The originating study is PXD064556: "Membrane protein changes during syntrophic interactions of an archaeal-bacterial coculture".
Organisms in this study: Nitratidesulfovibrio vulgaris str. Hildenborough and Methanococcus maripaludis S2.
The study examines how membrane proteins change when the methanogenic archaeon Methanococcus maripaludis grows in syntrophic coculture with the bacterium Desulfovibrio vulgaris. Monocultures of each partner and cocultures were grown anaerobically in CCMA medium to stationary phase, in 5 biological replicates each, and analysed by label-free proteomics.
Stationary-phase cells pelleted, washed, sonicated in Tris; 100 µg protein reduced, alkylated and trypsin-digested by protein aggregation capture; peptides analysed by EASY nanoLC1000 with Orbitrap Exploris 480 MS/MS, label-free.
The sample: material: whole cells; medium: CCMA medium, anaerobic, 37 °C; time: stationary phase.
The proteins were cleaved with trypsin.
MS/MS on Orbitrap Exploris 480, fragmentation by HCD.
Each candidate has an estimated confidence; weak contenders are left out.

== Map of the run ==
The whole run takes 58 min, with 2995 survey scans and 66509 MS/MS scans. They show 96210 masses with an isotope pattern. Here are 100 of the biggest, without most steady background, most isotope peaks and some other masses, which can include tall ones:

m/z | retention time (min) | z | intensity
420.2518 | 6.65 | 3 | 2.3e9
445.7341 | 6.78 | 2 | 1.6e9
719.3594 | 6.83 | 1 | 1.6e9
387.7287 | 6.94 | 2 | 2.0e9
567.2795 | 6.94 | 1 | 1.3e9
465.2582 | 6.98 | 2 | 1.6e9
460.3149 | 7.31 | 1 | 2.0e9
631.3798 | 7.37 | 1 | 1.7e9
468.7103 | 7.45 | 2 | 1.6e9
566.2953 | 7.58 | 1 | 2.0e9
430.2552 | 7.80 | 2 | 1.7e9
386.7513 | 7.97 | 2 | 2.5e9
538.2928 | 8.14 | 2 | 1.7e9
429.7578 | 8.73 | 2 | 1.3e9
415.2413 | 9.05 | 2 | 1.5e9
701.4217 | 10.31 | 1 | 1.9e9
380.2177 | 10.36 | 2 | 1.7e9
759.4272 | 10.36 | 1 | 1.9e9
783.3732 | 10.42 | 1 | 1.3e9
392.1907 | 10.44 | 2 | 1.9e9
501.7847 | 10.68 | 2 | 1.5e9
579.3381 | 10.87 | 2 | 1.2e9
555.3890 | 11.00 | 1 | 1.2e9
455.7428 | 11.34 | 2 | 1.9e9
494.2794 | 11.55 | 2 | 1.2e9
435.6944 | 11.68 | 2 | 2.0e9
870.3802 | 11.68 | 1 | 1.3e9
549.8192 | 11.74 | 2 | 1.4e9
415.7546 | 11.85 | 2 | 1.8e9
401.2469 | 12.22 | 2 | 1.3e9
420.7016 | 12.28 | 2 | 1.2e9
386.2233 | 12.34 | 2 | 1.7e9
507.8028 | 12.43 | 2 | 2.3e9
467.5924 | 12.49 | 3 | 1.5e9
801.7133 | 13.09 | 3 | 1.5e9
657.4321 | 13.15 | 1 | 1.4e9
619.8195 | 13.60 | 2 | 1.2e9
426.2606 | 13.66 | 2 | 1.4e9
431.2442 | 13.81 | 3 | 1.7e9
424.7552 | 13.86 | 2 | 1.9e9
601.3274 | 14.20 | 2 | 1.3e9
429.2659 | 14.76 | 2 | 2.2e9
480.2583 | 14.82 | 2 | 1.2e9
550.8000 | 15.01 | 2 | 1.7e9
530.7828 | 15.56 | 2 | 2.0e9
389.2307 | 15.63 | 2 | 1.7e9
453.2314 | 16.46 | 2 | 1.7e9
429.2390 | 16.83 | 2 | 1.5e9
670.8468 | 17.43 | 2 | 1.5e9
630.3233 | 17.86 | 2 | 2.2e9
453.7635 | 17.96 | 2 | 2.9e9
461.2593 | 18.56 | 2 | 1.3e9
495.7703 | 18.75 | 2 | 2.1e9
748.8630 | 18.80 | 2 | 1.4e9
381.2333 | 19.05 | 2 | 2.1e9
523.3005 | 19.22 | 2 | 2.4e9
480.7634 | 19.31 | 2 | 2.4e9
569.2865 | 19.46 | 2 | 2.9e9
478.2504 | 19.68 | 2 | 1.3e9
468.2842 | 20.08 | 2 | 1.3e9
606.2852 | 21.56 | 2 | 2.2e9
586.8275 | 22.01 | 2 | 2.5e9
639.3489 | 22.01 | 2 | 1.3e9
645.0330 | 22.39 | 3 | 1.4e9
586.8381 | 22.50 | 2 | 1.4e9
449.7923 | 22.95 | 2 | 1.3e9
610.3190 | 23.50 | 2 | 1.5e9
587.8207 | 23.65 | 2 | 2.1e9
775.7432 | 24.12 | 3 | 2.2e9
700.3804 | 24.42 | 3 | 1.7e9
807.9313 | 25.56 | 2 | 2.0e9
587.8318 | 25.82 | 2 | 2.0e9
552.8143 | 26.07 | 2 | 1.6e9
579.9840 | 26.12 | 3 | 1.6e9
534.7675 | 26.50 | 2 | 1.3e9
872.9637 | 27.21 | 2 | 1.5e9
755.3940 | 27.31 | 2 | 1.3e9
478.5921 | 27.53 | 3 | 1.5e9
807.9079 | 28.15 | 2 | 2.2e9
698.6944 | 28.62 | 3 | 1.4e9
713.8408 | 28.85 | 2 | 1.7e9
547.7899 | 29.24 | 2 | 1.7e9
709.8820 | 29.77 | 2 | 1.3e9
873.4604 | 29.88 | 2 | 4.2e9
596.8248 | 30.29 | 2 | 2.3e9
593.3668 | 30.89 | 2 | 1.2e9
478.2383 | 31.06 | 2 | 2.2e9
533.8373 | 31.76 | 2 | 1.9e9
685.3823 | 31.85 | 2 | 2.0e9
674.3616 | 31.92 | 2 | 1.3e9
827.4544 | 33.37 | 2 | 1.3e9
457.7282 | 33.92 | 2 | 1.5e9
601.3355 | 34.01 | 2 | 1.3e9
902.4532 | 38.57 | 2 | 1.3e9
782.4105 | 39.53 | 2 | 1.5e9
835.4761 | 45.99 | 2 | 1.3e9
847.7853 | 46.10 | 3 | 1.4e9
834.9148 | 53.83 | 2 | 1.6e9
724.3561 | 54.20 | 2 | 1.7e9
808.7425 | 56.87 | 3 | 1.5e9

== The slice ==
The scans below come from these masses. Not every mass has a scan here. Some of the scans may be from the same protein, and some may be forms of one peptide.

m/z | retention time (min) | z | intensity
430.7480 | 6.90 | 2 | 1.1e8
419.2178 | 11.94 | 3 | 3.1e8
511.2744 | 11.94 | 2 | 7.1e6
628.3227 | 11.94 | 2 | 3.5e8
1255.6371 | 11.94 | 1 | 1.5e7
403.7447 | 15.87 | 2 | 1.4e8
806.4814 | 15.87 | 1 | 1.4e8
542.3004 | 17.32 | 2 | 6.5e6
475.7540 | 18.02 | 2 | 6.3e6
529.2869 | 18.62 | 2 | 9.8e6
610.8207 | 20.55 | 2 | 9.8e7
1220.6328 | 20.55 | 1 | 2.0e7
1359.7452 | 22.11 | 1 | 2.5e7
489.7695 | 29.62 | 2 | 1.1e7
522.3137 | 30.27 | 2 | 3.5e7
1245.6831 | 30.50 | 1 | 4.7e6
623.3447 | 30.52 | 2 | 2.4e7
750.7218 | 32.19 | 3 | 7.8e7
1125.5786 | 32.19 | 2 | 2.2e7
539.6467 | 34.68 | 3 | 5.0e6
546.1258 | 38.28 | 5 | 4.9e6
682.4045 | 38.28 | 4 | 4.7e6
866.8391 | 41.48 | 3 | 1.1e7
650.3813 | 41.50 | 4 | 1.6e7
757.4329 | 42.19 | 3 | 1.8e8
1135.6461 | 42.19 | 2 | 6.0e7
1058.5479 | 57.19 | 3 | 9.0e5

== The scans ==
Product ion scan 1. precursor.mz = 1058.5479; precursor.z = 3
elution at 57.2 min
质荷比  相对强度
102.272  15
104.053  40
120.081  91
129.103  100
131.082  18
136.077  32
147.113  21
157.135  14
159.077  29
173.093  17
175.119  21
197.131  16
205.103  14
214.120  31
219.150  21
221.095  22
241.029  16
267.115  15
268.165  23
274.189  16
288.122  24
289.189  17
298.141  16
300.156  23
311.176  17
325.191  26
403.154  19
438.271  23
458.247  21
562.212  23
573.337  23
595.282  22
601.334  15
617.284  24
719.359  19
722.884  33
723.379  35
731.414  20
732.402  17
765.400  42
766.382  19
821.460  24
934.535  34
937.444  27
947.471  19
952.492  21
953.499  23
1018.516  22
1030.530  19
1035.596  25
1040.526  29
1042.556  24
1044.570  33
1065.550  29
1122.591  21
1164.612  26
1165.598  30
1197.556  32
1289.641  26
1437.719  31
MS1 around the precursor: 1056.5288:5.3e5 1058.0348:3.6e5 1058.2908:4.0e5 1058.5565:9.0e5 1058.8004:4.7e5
Interpretation: unknown

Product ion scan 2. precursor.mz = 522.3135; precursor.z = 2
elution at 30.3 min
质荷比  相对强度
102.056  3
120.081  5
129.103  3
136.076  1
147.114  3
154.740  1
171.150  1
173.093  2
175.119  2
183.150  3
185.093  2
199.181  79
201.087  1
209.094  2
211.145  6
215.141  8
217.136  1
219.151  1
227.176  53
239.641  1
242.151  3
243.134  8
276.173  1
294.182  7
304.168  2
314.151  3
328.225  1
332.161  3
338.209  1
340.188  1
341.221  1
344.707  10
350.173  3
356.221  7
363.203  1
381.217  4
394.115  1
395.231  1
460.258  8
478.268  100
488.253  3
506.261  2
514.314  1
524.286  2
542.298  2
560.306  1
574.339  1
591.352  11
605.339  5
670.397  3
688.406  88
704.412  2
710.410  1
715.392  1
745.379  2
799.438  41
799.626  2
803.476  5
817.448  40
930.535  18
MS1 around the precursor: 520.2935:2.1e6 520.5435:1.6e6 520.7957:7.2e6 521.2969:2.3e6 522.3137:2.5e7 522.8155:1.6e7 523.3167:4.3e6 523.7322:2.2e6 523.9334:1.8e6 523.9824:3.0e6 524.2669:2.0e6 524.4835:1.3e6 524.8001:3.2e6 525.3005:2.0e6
Interpretation: ILEPLPSFK
Confidence: 99%
Not ruled out: none close
Peak annotations: 102.056 = imm. E; 120.081 = imm. F; 129.103 = y1-H2O; 147.114 = y1; 183.150 = internal PL-CO; 185.093 = internal PS; 199.181 = a2; 211.145 = internal PL; 215.141 = internal LE-CO; 227.176 = b2; 243.134 = internal LE; 276.173 = y2-H2O; 294.182 = y2; 314.151 = internal PSF-H2O; 328.225 = a3; 332.161 = internal PSF; 338.209 = b3-H2O; 340.188 = internal LEP; 344.707 = y6++; 356.221 = b3; 363.203 = y3-H2O; 381.217 = y3; 395.231 = internal PLPS; 460.258 = y4-H2O; 478.268 = y4; 542.298 = internal PLPSF; 591.352 = y5; 670.397 = y6-H2O; 688.406 = y6; 799.438 = y7-H2O; 817.448 = y7; 930.535 = y8
Looks chimeric with: LQVVPSVFR [z=2] - 175.119 = y1; 242.151 = b2; 341.221 = b3; 605.339 = y5; 704.412 = y6; 803.476 = y7

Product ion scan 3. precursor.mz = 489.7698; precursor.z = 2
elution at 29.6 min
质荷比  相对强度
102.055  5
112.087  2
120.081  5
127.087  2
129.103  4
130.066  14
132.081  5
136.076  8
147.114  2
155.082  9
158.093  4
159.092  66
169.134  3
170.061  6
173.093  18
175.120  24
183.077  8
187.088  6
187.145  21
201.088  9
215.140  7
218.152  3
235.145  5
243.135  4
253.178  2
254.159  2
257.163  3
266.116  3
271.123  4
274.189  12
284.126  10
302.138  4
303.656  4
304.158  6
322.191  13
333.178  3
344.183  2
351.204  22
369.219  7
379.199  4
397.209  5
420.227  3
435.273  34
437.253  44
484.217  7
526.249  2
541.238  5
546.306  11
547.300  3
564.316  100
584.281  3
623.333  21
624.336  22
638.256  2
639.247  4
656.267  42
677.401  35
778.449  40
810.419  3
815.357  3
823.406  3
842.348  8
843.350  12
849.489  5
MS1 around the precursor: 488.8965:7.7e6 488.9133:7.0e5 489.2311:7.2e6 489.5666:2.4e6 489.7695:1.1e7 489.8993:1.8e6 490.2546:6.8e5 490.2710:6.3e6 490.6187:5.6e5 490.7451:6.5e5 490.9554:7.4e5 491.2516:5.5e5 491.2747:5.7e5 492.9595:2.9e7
Interpretation: EATIELFR
Confidence: 99%
Not ruled out: none close
Peak annotations: 102.055 = a1; 112.087 = imm. R-NH3; 120.081 = imm. F; 158.093 = y1-NH3; 173.093 = a2; 175.120 = y1; 183.077 = b2-H2O; 187.145 = internal TI-CO; 201.088 = b2; 215.140 = internal TI; 243.135 = internal IE; 284.126 = b3-H2O; 302.138 = b3; 322.191 = y2; 344.183 = internal TIE; 397.209 = b4-H2O; 435.273 = y3; 526.249 = b5-H2O; 546.306 = y4-H2O; 564.316 = y4; 677.401 = y5; 778.449 = y6; 849.489 = y7
Looks chimeric with: RPDDGDWWYVR [z=3] - 274.189 = y2; 437.253 = y3; 484.217 = b4; 541.238 = b5; 623.333 = y4; 656.267 = b6; 842.348 = b7

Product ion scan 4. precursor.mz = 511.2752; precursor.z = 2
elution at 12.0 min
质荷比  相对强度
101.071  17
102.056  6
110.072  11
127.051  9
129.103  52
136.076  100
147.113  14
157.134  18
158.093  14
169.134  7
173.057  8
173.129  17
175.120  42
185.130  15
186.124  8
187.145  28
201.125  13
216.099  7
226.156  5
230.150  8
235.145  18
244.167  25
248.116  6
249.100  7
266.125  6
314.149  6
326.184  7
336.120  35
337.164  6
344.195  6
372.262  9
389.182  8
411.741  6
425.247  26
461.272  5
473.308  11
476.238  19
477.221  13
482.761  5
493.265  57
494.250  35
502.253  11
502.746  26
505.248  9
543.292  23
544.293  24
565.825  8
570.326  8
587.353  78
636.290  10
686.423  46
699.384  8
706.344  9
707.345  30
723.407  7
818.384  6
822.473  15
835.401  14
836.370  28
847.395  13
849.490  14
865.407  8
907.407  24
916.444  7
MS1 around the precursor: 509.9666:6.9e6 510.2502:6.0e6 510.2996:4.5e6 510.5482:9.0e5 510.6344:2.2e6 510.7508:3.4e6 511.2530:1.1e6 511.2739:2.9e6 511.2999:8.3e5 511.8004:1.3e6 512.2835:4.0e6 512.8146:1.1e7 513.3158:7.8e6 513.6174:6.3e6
Interpretation: GDYVNTKPK
Confidence: 99%
Not ruled out: none close
Peak annotations: 129.103 = y1-H2O; 136.076 = imm. Y; 147.113 = y1; 173.057 = b2; 226.156 = y2-H2O; 244.167 = y2; 326.184 = internal NTK-H2O; 336.120 = b3; 344.195 = internal NTK; 372.262 = y3; 425.247 = y7++; 473.308 = y4; 482.761 = y8++; 570.326 = y5-NH3; 587.353 = y5; 686.423 = y6; 849.490 = y7

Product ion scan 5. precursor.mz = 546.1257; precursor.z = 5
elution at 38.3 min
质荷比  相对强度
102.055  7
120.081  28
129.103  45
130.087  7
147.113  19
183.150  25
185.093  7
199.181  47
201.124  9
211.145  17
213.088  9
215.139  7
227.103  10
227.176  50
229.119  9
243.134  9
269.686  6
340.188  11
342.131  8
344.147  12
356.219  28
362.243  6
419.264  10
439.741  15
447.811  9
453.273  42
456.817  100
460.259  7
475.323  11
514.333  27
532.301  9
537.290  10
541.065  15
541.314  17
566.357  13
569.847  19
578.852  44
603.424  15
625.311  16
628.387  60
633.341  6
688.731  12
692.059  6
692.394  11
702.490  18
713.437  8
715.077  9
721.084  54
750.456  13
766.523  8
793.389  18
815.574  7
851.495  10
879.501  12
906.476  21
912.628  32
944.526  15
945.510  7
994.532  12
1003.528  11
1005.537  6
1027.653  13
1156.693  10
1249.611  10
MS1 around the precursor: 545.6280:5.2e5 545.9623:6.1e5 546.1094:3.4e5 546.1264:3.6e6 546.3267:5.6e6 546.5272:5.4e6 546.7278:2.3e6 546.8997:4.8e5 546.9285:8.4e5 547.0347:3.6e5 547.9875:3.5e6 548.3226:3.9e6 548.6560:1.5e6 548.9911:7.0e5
Relative to scan 2, the neutral mass is about 1682.98 Da heavier. Recurring here: scan 2's b2, b3 and y1.
Interpretation: ILEPLPSFKFEGIVEDPLVKLSKK
Confidence: 99%
Not ruled out: none close
Peak annotations: 102.055 = imm. E; 120.081 = imm. F; 129.103 = y1-H2O; 130.087 = y1-NH3; 147.113 = y1; 183.150 = internal PL-CO; 185.093 = internal PS; 199.181 = a2; 201.124 = internal LS; 211.145 = internal PL; 213.088 = internal DP; 215.139 = internal LE-CO; 227.103 = internal EP; 227.176 = b2; 229.119 = internal VE; 243.134 = internal LE; 340.188 = internal LEP; 342.131 = internal EDP; 344.147 = internal VED; 356.219 = b3; 362.243 = y3; 419.264 = y11+++; 447.811 = y8-H2O++; 453.273 = b4; 456.817 = y8++; 460.259 = internal PSFK; 475.323 = y4; 514.333 = y9++; 566.357 = b5; 569.847 = y10-H2O++; 578.852 = y10++; 603.424 = y5; 628.387 = y11++; 688.731 = y18+++; 702.490 = y6; 713.437 = y13++; 721.084 = y19+++; 815.574 = y7; 851.495 = y15++; 879.501 = b8-H2O; 912.628 = y8; 1027.653 = y9; 1156.693 = y10

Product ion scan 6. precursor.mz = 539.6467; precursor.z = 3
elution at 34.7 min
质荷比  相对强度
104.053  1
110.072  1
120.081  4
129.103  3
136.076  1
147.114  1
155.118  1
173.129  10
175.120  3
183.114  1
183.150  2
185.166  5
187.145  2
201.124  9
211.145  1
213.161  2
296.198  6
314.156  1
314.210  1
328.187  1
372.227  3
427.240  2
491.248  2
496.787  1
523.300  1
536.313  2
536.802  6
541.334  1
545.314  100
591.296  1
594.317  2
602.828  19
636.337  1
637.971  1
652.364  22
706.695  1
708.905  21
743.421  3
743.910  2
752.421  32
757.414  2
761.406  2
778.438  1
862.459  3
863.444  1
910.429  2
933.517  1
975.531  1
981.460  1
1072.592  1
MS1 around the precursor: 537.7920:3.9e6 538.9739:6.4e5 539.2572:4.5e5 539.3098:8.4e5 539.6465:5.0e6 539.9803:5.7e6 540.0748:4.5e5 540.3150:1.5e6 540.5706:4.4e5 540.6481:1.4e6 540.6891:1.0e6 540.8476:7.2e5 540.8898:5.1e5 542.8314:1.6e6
Interpretation: LSLVDPLTGLYNRR
Confidence: 99%
Not ruled out: none close
Peak annotations: 136.076 = imm. Y; 173.129 = a2; 175.120 = y1; 183.114 = b2-H2O; 183.150 = internal PL-CO; 185.166 = internal LV-CO; 201.124 = b2; 211.145 = internal PL; 213.161 = internal LV; 296.198 = b3-H2O; 314.210 = b3; 328.187 = internal LVD; 496.787 = y8++; 536.313 = y9-H2O++; 536.802 = y9-NH3++; 545.314 = y9++; 594.317 = y10-NH3++; 602.828 = y10++; 652.364 = y11++; 708.905 = y12++; 743.421 = y13-H2O++; 743.910 = y13-NH3++; 752.421 = y13++; 761.406 = y6-NH3; 778.438 = y6; 862.459 = y7-NH3; 1072.592 = y9-NH3

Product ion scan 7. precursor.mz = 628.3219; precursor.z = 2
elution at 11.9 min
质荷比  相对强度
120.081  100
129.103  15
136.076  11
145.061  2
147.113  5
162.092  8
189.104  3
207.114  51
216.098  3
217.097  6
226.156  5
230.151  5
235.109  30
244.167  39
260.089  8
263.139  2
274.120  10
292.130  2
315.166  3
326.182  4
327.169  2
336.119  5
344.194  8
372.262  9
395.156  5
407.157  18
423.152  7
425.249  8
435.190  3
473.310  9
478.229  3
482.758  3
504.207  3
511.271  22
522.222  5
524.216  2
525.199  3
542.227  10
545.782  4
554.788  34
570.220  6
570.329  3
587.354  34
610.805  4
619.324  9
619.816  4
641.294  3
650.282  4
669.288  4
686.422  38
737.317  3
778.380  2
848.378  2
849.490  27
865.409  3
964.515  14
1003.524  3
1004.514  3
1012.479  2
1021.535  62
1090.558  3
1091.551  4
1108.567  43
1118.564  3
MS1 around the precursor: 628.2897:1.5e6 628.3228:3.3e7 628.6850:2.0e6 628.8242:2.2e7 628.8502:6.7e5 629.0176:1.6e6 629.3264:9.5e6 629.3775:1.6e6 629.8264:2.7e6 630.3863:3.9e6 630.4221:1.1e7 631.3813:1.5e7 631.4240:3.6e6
Relative to scan 4, the neutral mass is about 234.09 Da heavier. The two peak together, so the shorter may have broken off the longer in the ion source. Recurring here: scan 4's y2, y3, y4, y5, y6, y7, y7++ and y8++. Moved by the same mass: scan 4's b2 to 407.157 (b4 here), b3 to 570.220 (b5 here).
Interpretation: FSGDYVNTKPK
Confidence: 99%
Not ruled out: none close
Peak annotations: 120.081 = imm. F; 129.103 = y1-H2O; 136.076 = imm. Y; 145.061 = internal SG; 147.113 = y1; 207.114 = a2; 216.098 = internal NT; 217.097 = b2-H2O; 226.156 = y2-H2O; 230.151 = internal TK; 235.109 = b2; 244.167 = y2; 260.089 = internal SGD; 263.139 = internal YV; 274.120 = b3-H2O; 292.130 = b3; 315.166 = internal VNT; 326.182 = internal NTK-H2O; 336.119 = internal GDY; 344.194 = internal NTK; 372.262 = y3; 407.157 = b4; 423.152 = internal SGDY; 425.249 = y7++; 435.190 = internal GDYV; 473.310 = y4; 478.229 = internal YVNT; 482.758 = y8++; 511.271 = y9++; 542.227 = a5; 545.782 = y10-H2O++; 554.788 = y10++; 570.220 = b5; 570.329 = y5-NH3; 587.354 = y5; 641.294 = a6; 669.288 = b6; 686.422 = y6; 849.490 = y7; 964.515 = y8; 1003.524 = y9-H2O; 1004.514 = y9-NH3; 1012.479 = b9; 1021.535 = y9; 1090.558 = y10-H2O; 1091.551 = y10-NH3; 1108.567 = y10

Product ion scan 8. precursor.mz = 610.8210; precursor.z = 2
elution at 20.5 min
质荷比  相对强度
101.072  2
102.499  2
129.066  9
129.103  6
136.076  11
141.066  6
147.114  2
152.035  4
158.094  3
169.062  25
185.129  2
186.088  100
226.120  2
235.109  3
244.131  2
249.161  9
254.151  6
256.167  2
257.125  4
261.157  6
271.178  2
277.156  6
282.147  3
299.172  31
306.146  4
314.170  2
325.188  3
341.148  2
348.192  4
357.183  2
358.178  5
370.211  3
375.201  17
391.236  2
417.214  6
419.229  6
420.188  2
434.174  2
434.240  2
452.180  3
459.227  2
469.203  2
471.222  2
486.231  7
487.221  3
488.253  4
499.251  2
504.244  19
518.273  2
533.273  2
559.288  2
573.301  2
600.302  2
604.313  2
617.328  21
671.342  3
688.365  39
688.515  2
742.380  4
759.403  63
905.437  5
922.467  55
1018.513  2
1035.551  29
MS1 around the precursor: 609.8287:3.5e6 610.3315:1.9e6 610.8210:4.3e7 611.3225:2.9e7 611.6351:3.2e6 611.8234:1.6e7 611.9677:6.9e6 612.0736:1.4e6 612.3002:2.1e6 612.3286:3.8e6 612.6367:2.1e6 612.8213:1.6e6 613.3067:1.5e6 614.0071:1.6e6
Interpretation: GQLYAAIENNK
Confidence: 99%
Not ruled out: none close
Peak annotations: 101.072 = imm. Q; 129.103 = y1-H2O; 136.076 = imm. Y; 147.114 = y1; 158.094 = a2; 169.062 = b2-NH3; 185.129 = internal AI; 186.088 = b2; 235.109 = internal YA; 244.131 = y2-NH3; 249.161 = internal LY-CO; 256.167 = internal AAI; 261.157 = y2; 271.178 = a3; 277.156 = internal LY; 282.147 = b3-NH3; 299.172 = b3; 306.146 = internal YAA; 314.170 = internal AIE; 348.192 = internal LYA; 375.201 = y3; 419.229 = internal LYAA; 471.222 = internal IENN; 486.231 = y4-H2O; 487.221 = y4-NH3; 504.244 = y4; 533.273 = b5; 573.301 = y10-H2O++; 600.302 = y5-NH3; 604.313 = b6; 617.328 = y5; 671.342 = y6-NH3; 688.365 = y6; 742.380 = y7-NH3; 759.403 = y7; 905.437 = y8-NH3; 922.467 = y8; 1035.551 = y9

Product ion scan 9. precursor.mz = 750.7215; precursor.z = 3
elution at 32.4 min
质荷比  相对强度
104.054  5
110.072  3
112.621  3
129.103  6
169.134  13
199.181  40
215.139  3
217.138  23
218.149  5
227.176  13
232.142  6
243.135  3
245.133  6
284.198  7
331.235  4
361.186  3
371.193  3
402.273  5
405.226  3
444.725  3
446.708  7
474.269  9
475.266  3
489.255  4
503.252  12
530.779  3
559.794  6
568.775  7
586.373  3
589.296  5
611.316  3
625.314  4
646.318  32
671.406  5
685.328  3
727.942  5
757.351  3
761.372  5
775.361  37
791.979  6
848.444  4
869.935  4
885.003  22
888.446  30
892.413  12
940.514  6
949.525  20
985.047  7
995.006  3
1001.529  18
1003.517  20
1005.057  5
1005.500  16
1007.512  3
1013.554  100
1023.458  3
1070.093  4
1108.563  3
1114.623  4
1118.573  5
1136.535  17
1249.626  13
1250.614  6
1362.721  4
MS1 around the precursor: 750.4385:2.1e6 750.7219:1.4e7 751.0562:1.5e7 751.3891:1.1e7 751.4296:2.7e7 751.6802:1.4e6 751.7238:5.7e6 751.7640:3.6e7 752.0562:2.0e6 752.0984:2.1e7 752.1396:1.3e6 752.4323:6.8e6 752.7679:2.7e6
Interpretation: IMPGIHQNGGMIIIEGDIEGR
Confidence: 99%
Not ruled out: none close
Peak annotations: 104.054 = imm. M; 110.072 = imm. H; 199.181 = internal II-CO; 215.139 = internal IE-CO; 217.138 = a2; 227.176 = internal II; 232.142 = y2; 243.135 = internal IE; 245.133 = b2; 361.186 = y3; 405.226 = internal PGIH; 444.725 = y8++; 474.269 = y4; 503.252 = b10++; 568.775 = b11++; 589.296 = y5; 625.314 = b12++; 646.318 = y6; 757.351 = y7-H2O; 775.361 = y7; 869.935 = y16++; 888.446 = y8; 995.006 = y19-NH3++; 1001.529 = y9; 1003.517 = y19++; 1005.500 = b10; 1114.623 = y10; 1136.535 = b11; 1249.626 = b12; 1362.721 = b13

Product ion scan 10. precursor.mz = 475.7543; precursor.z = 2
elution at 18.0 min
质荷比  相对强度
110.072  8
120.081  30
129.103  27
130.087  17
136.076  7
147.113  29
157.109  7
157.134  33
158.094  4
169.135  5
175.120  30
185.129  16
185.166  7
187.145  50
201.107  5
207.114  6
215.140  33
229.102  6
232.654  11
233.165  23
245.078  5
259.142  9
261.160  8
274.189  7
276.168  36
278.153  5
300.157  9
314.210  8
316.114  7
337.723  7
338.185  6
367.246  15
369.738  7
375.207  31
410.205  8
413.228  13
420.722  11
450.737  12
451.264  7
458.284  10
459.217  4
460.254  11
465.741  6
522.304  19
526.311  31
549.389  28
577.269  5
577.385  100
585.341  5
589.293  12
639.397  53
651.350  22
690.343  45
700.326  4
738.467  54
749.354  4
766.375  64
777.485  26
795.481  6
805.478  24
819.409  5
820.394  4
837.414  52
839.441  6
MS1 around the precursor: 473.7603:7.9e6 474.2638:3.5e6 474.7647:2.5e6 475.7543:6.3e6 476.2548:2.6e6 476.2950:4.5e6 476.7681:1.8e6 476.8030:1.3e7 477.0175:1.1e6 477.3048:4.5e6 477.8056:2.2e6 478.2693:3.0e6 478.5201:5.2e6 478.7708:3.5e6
Interpretation: LADEALYR
Confidence: 99%
Not ruled out: none close
Peak annotations: 136.076 = imm. Y; 157.109 = y1-H2O; 157.134 = a2; 158.094 = y1-NH3; 175.120 = y1; 185.129 = b2; 300.157 = b3; 316.114 = internal ADE; 338.185 = y2; 410.205 = y7-H2O++; 451.264 = y3; 522.304 = y4; 651.350 = y5; 749.354 = y6-NH3; 766.375 = y6; 819.409 = y7-H2O; 820.394 = y7-NH3; 837.414 = y7
Looks chimeric with: RPLPLPMK [z=2] - 147.113 = y1; 278.153 = y2; 367.246 = b3; 375.207 = y3; 577.385 = b5; 795.481 = y7; 805.478 = b7

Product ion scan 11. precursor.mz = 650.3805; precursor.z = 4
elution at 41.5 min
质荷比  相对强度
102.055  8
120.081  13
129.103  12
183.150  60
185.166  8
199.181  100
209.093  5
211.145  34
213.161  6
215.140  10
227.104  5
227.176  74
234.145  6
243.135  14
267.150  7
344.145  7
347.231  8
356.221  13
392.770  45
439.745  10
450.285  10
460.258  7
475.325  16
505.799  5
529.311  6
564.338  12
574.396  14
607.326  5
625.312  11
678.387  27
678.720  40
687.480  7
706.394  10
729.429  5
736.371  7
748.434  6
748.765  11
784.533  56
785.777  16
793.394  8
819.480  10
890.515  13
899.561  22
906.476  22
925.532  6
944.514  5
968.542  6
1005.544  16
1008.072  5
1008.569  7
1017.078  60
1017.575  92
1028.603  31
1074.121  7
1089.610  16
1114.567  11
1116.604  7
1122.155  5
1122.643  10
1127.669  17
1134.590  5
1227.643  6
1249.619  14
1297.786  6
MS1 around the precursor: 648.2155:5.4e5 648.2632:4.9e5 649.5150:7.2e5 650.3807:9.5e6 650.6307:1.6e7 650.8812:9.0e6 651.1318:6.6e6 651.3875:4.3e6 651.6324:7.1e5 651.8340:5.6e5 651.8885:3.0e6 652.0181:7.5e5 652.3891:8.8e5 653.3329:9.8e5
Compared with scan 5, the neutral mass is about 128.10 Da lighter. Recurring here: that scan's b2 and b3. Moved by the same mass: scan 5's y3 to 234.145 (y2 here), y4 to 347.231 (y3 here), y5 to 475.325 (y4 here), y6 to 574.396 (y5 here), y7 to 687.480 (y6 here).
Interpretation: ILEPLPSFKFEGIVEDPLVKLSK
Confidence: 99%
Not ruled out: none close
Peak annotations: 102.055 = imm. E; 120.081 = imm. F; 129.103 = y1-H2O; 183.150 = internal PL-CO; 185.166 = internal IV-CO; 199.181 = a2; 209.093 = internal EP-H2O; 211.145 = internal PL; 213.161 = internal IV; 215.140 = internal LE-CO; 227.104 = internal EP; 227.176 = b2; 234.145 = y2; 243.135 = internal LE; 344.145 = internal VED; 347.231 = y3; 356.221 = b3; 392.770 = y7++; 450.285 = y8++; 460.258 = internal PSFK; 475.325 = y4; 505.799 = y9-H2O++; 564.338 = y10++; 574.396 = y5; 607.326 = internal PSFKF; 678.387 = y18+++; 678.720 = y18+++ 13C; 687.480 = y6; 736.371 = internal PSFKFE; 748.434 = y20+++; 748.765 = y20+++ 13C; 784.533 = y7; 899.561 = y8; 968.542 = y17++; 1008.072 = y18-H2O++; 1008.569 = b9-NH3; 1017.078 = y18++; 1017.575 = y18++ 13C; 1028.603 = y9; 1122.155 = y20++; 1127.669 = y10; 1297.786 = y12

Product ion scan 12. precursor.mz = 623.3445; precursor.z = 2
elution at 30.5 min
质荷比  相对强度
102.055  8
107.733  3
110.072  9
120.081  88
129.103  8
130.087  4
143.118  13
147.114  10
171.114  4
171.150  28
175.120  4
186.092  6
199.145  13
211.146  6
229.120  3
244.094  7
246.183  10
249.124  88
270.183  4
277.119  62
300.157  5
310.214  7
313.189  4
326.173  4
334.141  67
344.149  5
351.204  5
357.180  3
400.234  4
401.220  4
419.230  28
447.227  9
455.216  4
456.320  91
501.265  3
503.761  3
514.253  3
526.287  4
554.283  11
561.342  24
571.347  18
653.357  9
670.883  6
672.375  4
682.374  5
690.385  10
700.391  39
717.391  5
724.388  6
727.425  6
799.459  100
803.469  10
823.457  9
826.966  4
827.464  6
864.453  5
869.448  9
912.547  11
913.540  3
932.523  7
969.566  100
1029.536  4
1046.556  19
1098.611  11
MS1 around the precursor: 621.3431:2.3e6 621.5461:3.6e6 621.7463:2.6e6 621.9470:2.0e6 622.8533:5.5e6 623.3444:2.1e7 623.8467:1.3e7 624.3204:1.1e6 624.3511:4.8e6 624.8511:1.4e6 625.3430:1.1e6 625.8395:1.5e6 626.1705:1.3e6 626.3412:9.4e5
Interpretation: FEGIVEDPLVK
Confidence: 99%
Not ruled out: none close
Peak annotations: 102.055 = imm. E; 120.081 = imm. F; 129.103 = y1-H2O; 130.087 = y1-NH3; 143.118 = internal GI-CO; 147.114 = y1; 171.114 = internal GI; 211.146 = internal PL; 229.120 = internal VE; 246.183 = y2; 249.124 = a2; 270.183 = internal GIV; 277.119 = b2; 300.157 = internal EGI; 310.214 = internal PLV; 326.173 = internal DPL; 334.141 = b3; 344.149 = internal VED; 400.234 = y7++; 419.230 = a4; 447.227 = b4; 455.216 = internal EDPL; 456.320 = y4; 571.347 = y5; 682.374 = y6-H2O; 700.391 = y6; 799.459 = y7; 912.547 = y8; 969.566 = y9; 1098.611 = y10

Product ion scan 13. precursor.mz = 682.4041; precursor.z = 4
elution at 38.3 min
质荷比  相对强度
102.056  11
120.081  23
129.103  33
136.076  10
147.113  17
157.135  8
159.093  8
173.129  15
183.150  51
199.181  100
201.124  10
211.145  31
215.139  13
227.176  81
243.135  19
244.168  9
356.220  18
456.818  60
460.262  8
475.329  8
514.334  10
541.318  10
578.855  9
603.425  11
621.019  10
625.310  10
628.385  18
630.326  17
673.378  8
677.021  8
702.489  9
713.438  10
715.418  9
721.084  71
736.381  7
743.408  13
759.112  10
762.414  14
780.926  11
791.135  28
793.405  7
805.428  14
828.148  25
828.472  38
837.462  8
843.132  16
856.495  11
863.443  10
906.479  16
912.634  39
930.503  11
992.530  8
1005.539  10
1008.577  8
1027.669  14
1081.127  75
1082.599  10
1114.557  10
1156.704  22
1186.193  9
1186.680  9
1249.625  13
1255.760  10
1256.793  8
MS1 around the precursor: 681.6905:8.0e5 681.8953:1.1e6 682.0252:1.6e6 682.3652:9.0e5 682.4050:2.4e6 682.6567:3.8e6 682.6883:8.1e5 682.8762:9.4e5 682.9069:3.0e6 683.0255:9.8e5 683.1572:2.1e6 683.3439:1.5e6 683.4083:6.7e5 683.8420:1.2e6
Same neutral mass as scan 5, in a different charge state and at about the same time. Recurring here: that scan's y8++, y9, y9++, y10, y10++, y11++, y13++ and y19+++.
Interpretation: ILEPLPSFKFEGIVEDPLVKLSKK
Confidence: 99%
Not ruled out: none close
Peak annotations: 102.056 = imm. E; 120.081 = imm. F; 129.103 = y1-H2O; 147.113 = y1; 173.129 = internal LS-CO; 183.150 = internal PL-CO; 199.181 = a2; 201.124 = internal LS; 211.145 = internal PL; 215.139 = internal LE-CO; 227.176 = b2; 243.135 = internal LE; 356.220 = b3; 456.818 = y8++; 475.329 = y4; 514.334 = y9++; 578.855 = y10++; 603.425 = y5; 628.385 = y11++; 702.489 = y6; 713.438 = y13++; 721.084 = y19+++; 791.135 = y21+++; 912.634 = y8; 1008.577 = b9-NH3; 1027.669 = y9; 1081.127 = y19++; 1156.704 = y10; 1186.193 = y21++; 1255.760 = y11

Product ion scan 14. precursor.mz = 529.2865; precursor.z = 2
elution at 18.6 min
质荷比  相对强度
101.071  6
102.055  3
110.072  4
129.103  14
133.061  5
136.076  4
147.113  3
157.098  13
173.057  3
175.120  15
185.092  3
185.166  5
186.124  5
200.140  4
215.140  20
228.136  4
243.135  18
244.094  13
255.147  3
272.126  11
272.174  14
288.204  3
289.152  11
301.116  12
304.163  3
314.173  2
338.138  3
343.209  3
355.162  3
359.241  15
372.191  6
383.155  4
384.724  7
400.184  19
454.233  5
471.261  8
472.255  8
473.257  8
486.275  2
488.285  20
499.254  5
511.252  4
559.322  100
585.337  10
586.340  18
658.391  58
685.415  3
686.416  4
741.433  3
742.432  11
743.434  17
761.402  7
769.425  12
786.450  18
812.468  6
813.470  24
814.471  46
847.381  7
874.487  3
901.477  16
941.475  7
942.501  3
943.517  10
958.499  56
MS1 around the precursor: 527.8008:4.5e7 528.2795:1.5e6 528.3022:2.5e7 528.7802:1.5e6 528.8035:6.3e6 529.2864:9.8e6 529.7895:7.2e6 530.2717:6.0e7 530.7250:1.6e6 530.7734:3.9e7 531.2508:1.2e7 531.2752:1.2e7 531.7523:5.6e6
Interpretation: VGDQVAEALR
Confidence: 99%
Not ruled out: none close
Peak annotations: 101.071 = imm. Q; 102.055 = imm. E; 129.103 = a2; 157.098 = b2; 173.057 = internal GD; 175.120 = y1; 200.140 = internal QV-CO; 228.136 = internal QV; 244.094 = internal DQ; 272.126 = b3; 288.204 = y2; 301.116 = internal GDQ; 359.241 = y3; 372.191 = a4; 383.155 = b4-NH3; 384.724 = y7-H2O++; 400.184 = b4; 471.261 = y4-NH3; 488.285 = y4; 499.254 = b5; 559.322 = y5; 658.391 = y6; 769.425 = y7-NH3; 786.450 = y7; 901.477 = y8; 941.475 = y9-NH3; 958.499 = y9
Looks chimeric with: LEAGVIAEPR [z=2] - 243.135 = b2; 272.174 = y2; 314.173 = b3; 472.255 = y4; 585.337 = y5; 741.433 = y7; 812.468 = y8

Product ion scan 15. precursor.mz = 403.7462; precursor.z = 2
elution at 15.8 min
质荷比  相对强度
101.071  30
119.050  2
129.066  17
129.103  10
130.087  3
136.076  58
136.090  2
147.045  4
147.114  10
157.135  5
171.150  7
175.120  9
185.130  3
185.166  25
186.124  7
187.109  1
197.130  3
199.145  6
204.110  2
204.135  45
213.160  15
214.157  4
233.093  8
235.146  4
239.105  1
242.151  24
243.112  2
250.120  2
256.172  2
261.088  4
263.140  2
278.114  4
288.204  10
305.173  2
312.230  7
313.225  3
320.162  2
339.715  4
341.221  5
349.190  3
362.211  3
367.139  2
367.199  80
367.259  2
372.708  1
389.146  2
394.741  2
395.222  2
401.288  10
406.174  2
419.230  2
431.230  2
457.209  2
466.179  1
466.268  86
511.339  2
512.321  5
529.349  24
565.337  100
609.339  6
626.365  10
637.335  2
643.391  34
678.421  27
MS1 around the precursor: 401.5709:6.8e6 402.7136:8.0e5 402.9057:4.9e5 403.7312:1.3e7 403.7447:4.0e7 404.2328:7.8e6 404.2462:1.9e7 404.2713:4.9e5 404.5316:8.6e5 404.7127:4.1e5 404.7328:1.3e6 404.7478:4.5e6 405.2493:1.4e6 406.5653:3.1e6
Interpretation: GAIVVYGK
Confidence: 99%
Not ruled out: none close
Peak annotations: 101.071 = a2; 129.066 = b2; 129.103 = y1-H2O; 130.087 = y1-NH3; 136.076 = imm. Y; 147.114 = y1; 157.135 = internal AI-CO; 171.150 = internal VV-CO; 185.130 = internal AI; 185.166 = internal IV-CO; 186.124 = y2-H2O; 187.109 = y2-NH3; 199.145 = internal VV; 204.135 = y2; 213.160 = internal IV; 214.157 = a3; 235.146 = internal VY-CO; 242.151 = b3; 263.140 = internal VY; 312.230 = internal IVV; 313.225 = a4; 320.162 = internal VYG; 339.715 = y6++; 341.221 = b4; 349.190 = y3-H2O; 362.211 = internal VVY; 367.199 = y3; 394.741 = precursor-H2O++; 419.230 = internal VVYG; 466.268 = y4; 565.337 = y5; 678.421 = y6

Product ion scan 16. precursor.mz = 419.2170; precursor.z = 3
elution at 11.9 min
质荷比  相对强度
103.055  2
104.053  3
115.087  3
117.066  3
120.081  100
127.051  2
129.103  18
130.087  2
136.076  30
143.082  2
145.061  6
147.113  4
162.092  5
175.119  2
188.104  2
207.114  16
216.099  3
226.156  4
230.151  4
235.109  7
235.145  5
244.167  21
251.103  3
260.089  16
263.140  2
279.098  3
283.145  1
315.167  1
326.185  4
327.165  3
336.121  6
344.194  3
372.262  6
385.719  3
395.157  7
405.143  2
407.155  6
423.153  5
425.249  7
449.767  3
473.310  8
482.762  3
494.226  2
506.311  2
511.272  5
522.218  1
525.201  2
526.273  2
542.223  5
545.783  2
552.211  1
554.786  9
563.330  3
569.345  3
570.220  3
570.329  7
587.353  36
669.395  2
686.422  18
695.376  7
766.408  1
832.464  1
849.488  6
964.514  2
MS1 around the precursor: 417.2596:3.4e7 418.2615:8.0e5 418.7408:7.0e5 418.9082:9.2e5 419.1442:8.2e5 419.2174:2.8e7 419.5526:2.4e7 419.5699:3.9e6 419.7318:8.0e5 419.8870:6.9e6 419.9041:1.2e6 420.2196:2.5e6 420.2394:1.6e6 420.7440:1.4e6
Same neutral mass as scan 7, at another charge and at about the same time. The peaks in common include that scan's y5, y6, y7, y7++, y8, y8++, y9++ and y10++.
Interpretation: FSGDYVNTKPK
Confidence: 99%
Not ruled out: none close
Peak annotations: 117.066 = internal SG-CO; 120.081 = imm. F; 127.051 = internal SG-H2O; 129.103 = y1-H2O; 130.087 = y1-NH3; 136.076 = imm. Y; 145.061 = internal SG; 147.113 = y1; 188.104 = internal NT-CO; 207.114 = a2; 216.099 = internal NT; 226.156 = y2-H2O; 230.151 = internal TK; 235.109 = b2; 235.145 = internal YV-CO; 244.167 = y2; 251.103 = internal DY-CO; 260.089 = internal SGD; 263.140 = internal YV; 279.098 = internal DY; 315.167 = internal VNT; 326.185 = internal NTK-H2O; 336.121 = internal GDY; 344.194 = internal NTK; 372.262 = y3; 407.155 = b4; 423.153 = internal SGDY; 425.249 = y7++; 473.310 = y4; 482.762 = y8++; 511.272 = y9++; 542.223 = a5; 545.783 = y10-H2O++; 552.211 = b5-H2O; 554.786 = y10++; 569.345 = y5-H2O; 570.220 = b5; 570.329 = y5-NH3; 587.353 = y5; 669.395 = y6-NH3; 686.422 = y6; 832.464 = y7-NH3; 849.488 = y7; 964.514 = y8

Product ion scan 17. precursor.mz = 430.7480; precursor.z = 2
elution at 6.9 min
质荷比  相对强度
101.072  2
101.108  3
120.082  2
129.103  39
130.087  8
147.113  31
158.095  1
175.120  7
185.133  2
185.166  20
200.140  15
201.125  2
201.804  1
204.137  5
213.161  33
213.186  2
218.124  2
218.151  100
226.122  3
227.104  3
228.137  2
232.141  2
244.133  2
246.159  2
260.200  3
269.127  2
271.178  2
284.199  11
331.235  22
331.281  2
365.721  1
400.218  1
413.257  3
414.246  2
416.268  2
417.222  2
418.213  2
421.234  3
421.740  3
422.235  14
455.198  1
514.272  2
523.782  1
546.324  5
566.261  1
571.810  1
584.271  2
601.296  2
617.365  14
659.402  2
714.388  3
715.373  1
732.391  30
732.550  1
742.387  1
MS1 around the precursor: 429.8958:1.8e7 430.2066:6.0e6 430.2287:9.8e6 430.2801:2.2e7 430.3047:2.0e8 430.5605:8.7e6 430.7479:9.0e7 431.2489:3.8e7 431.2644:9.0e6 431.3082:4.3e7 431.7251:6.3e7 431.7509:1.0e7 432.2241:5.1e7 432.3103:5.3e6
Interpretation: KDAGTQLK
Confidence: 85%
Not ruled out: none close
Peak annotations: 101.072 = imm. Q; 101.108 = a1; 129.103 = y1-H2O; 130.087 = y1-NH3; 147.113 = y1; 226.122 = b2-H2O; 227.104 = b2-NH3; 244.133 = b2; 260.200 = y2; 400.218 = internal GTQL; 421.740 = precursor-H2O++; 422.235 = precursor-NH3++; 546.324 = y5; 584.271 = b6-NH3; 601.296 = b6; 617.365 = y6; 714.388 = b7; 715.373 = y7-NH3; 732.391 = y7

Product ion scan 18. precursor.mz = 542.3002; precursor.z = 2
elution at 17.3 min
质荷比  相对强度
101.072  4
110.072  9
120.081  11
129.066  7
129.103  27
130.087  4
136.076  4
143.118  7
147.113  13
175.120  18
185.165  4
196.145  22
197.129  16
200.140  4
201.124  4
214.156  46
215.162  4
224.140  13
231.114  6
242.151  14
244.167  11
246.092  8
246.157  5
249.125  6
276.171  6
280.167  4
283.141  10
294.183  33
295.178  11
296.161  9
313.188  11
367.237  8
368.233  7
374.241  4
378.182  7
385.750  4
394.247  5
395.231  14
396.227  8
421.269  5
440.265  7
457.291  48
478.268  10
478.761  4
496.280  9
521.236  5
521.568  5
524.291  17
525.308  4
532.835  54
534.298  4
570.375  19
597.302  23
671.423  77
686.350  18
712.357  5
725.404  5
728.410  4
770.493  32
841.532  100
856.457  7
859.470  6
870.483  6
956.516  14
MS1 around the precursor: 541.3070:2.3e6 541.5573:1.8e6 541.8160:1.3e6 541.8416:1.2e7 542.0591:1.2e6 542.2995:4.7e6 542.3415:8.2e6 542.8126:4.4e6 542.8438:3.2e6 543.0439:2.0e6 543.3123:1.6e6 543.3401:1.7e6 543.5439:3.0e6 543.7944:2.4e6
Interpretation: QINLSSFFK
Confidence: 85%
Not ruled out: none close
Peak annotations: 101.072 = a1; 120.081 = imm. F; 129.103 = y1-H2O; 130.087 = y1-NH3; 147.113 = y1; 214.156 = a2; 224.140 = b2-H2O; 242.151 = b2; 276.171 = y2-H2O; 294.183 = y2; 478.268 = y8++; 597.302 = y5-H2O
Looks chimeric with: QIAVTLPGKR [z=2] - 175.120 = y1; 313.188 = b3; 457.291 = y4; 570.375 = y5; 671.423 = y6; 770.493 = y7; 841.532 = y8

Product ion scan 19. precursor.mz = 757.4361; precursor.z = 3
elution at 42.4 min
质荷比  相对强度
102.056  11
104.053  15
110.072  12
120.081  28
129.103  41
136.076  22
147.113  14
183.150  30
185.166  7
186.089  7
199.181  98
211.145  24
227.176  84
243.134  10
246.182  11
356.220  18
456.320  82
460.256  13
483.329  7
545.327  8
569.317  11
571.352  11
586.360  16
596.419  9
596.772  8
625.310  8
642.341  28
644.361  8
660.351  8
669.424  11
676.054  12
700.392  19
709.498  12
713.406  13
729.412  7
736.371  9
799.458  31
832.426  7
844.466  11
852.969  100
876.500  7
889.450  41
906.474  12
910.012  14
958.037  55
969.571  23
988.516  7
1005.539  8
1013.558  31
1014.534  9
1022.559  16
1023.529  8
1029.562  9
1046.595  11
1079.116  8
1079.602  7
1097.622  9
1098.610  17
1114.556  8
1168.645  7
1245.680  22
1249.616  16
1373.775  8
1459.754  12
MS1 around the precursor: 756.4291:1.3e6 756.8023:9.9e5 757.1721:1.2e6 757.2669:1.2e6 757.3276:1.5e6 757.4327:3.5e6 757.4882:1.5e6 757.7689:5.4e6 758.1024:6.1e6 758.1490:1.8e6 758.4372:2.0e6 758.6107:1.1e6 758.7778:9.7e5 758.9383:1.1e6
Against scan 11, the neutral mass is about 328.21 Da lighter. Shared peaks include that scan's b2 and b3. Shifted by that mass: that scan's y4 to 147.113 (y1 here), y5 to 246.182 (y2 here), y7 to 456.320 (y4 here), y8 to 571.352 (y5 here), y9 to 700.392 (y6 here).
Interpretation: ILEPLPSFKFEGIVEDPLVK
Confidence: 99%
Not ruled out: none close
Peak annotations: 102.056 = imm. E; 120.081 = imm. F; 129.103 = y1-H2O; 147.113 = y1; 183.150 = internal PL-CO; 199.181 = a2; 211.145 = internal PL; 227.176 = b2; 243.134 = internal LE; 246.182 = y2; 356.220 = b3; 456.320 = y4; 460.256 = internal PSFK; 571.352 = y5; 700.392 = y6; 736.371 = internal PSFKFE; 799.458 = y7; 852.969 = y15++; 958.037 = y17++; 969.571 = y9; 1013.558 = y18-H2O++; 1022.559 = y18++; 1098.610 = y10; 1245.680 = y11; 1373.775 = y12

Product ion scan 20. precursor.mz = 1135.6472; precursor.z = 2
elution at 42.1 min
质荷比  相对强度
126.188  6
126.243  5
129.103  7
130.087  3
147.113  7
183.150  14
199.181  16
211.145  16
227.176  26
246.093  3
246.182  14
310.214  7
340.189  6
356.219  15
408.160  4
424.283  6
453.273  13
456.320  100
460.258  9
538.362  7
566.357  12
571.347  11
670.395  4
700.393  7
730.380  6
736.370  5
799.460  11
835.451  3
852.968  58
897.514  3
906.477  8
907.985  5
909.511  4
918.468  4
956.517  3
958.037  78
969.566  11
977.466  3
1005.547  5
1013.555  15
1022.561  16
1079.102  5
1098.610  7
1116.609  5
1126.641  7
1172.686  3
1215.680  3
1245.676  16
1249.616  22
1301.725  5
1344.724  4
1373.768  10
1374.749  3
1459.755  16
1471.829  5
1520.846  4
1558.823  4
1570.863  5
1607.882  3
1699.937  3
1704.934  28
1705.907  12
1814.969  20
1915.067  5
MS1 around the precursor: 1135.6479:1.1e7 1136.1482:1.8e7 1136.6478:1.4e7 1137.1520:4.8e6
The same neutral mass as scan 19, at another charge and at about the same time. The peaks in common include that scan's y7, y9, y10, y11, y12, y15++, y17++ and y18++.
Interpretation: ILEPLPSFKFEGIVEDPLVK
Confidence: 99%
Not ruled out: none close
Peak annotations: 129.103 = y1-H2O; 130.087 = y1-NH3; 147.113 = y1; 183.150 = internal PL-CO; 199.181 = a2; 211.145 = internal PL; 227.176 = b2; 246.182 = y2; 310.214 = internal PLV; 340.189 = internal LEP; 356.219 = b3; 453.273 = b4; 456.320 = y4; 460.258 = internal PSFK; 538.362 = a5; 566.357 = b5; 571.347 = y5; 670.395 = internal PLPSFK; 700.393 = y6; 736.370 = internal PSFKFE; 799.460 = y7; 852.968 = y15++; 897.514 = b8; 907.985 = b16++; 909.511 = y16++; 956.517 = b17++; 958.037 = y17++; 969.566 = y9; 1013.555 = y18-H2O++; 1022.561 = y18++; 1079.102 = y19++; 1098.610 = y10; 1126.641 = precursor-H2O++; 1172.686 = b10; 1245.676 = y11; 1301.725 = b11; 1373.768 = y12; 1471.829 = b13; 1520.846 = y13; 1607.882 = y14; 1699.937 = b15; 1704.934 = y15; 1814.969 = b16; 1915.067 = y17

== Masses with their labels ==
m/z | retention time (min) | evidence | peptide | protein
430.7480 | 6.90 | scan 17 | KDAGTQLK | fwdC
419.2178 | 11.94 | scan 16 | FSGDYVNTKPK | fwdC
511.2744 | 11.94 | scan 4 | GDYVNTKPK | fwdC
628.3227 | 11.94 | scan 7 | FSGDYVNTKPK | fwdC
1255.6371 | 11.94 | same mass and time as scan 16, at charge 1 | FSGDYVNTKPK | fwdC
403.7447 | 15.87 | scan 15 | GAIVVYGK | fwdC
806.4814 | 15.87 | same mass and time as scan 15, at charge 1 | GAIVVYGK | fwdC
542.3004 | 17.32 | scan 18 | QINLSSFFK | -
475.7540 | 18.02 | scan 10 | LADEALYR | diguanylate cyclase (Q72DI9)
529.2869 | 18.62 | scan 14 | VGDQVAEALR | Oligopeptide ABC transporter, ATP-binding protein (Q728M7)
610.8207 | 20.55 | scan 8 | GQLYAAIENNK | fwdC
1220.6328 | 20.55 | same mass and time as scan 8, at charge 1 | GQLYAAIENNK | fwdC
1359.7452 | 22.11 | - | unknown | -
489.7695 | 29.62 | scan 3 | EATIELFR | Oligopeptide ABC transporter, ATP-binding protein (Q728M7)
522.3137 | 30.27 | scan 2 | ILEPLPSFK | fwdC
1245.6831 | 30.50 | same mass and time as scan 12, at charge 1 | FEGIVEDPLVK | fwdC
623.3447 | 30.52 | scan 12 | FEGIVEDPLVK | fwdC
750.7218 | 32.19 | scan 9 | IMPGIHQNGGMIIIEGDIEGR | fwdC
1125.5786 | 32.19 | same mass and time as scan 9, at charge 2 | IMPGIHQNGGMIIIEGDIEGR | fwdC
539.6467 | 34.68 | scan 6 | LSLVDPLTGLYNRR | diguanylate cyclase (Q72DI9)
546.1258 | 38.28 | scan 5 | ILEPLPSFKFEGIVEDPLVKLSKK | fwdC
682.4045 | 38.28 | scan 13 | ILEPLPSFKFEGIVEDPLVKLSKK | fwdC
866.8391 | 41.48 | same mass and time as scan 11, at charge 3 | ILEPLPSFKFEGIVEDPLVKLSK | fwdC
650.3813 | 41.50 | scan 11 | ILEPLPSFKFEGIVEDPLVKLSK | fwdC
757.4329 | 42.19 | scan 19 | ILEPLPSFKFEGIVEDPLVK | fwdC
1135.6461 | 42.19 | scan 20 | ILEPLPSFKFEGIVEDPLVK | fwdC
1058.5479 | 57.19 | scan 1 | unknown | -

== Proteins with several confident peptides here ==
- Scans 2, 4, 5, 7, 8, 9, 11, 12, 13, 15, 16, 17, 19 and 20: 11 peptides of Tungsten-containing formylmethanofuran dehydrogenase 2 subunit C (fwdC, P0CW43, Methanococcus maripaludis). These scans cover residues 176-196, 204-242 and 248-269 of its 272 residues.
- Scans 3 and 14: 2 peptides of Oligopeptide ABC transporter, ATP-binding protein (DVU_2576, Q728M7, Nitratidesulfovibrio vulgaris). These scans cover residues 110-119 and 131-138 of its 321 residues.
- Scans 6 and 10: 2 peptides of diguanylate cyclase (DVU_0940, Q72DI9, Nitratidesulfovibrio vulgaris). These scans cover residues 79-92 and 223-230 of its 243 residues.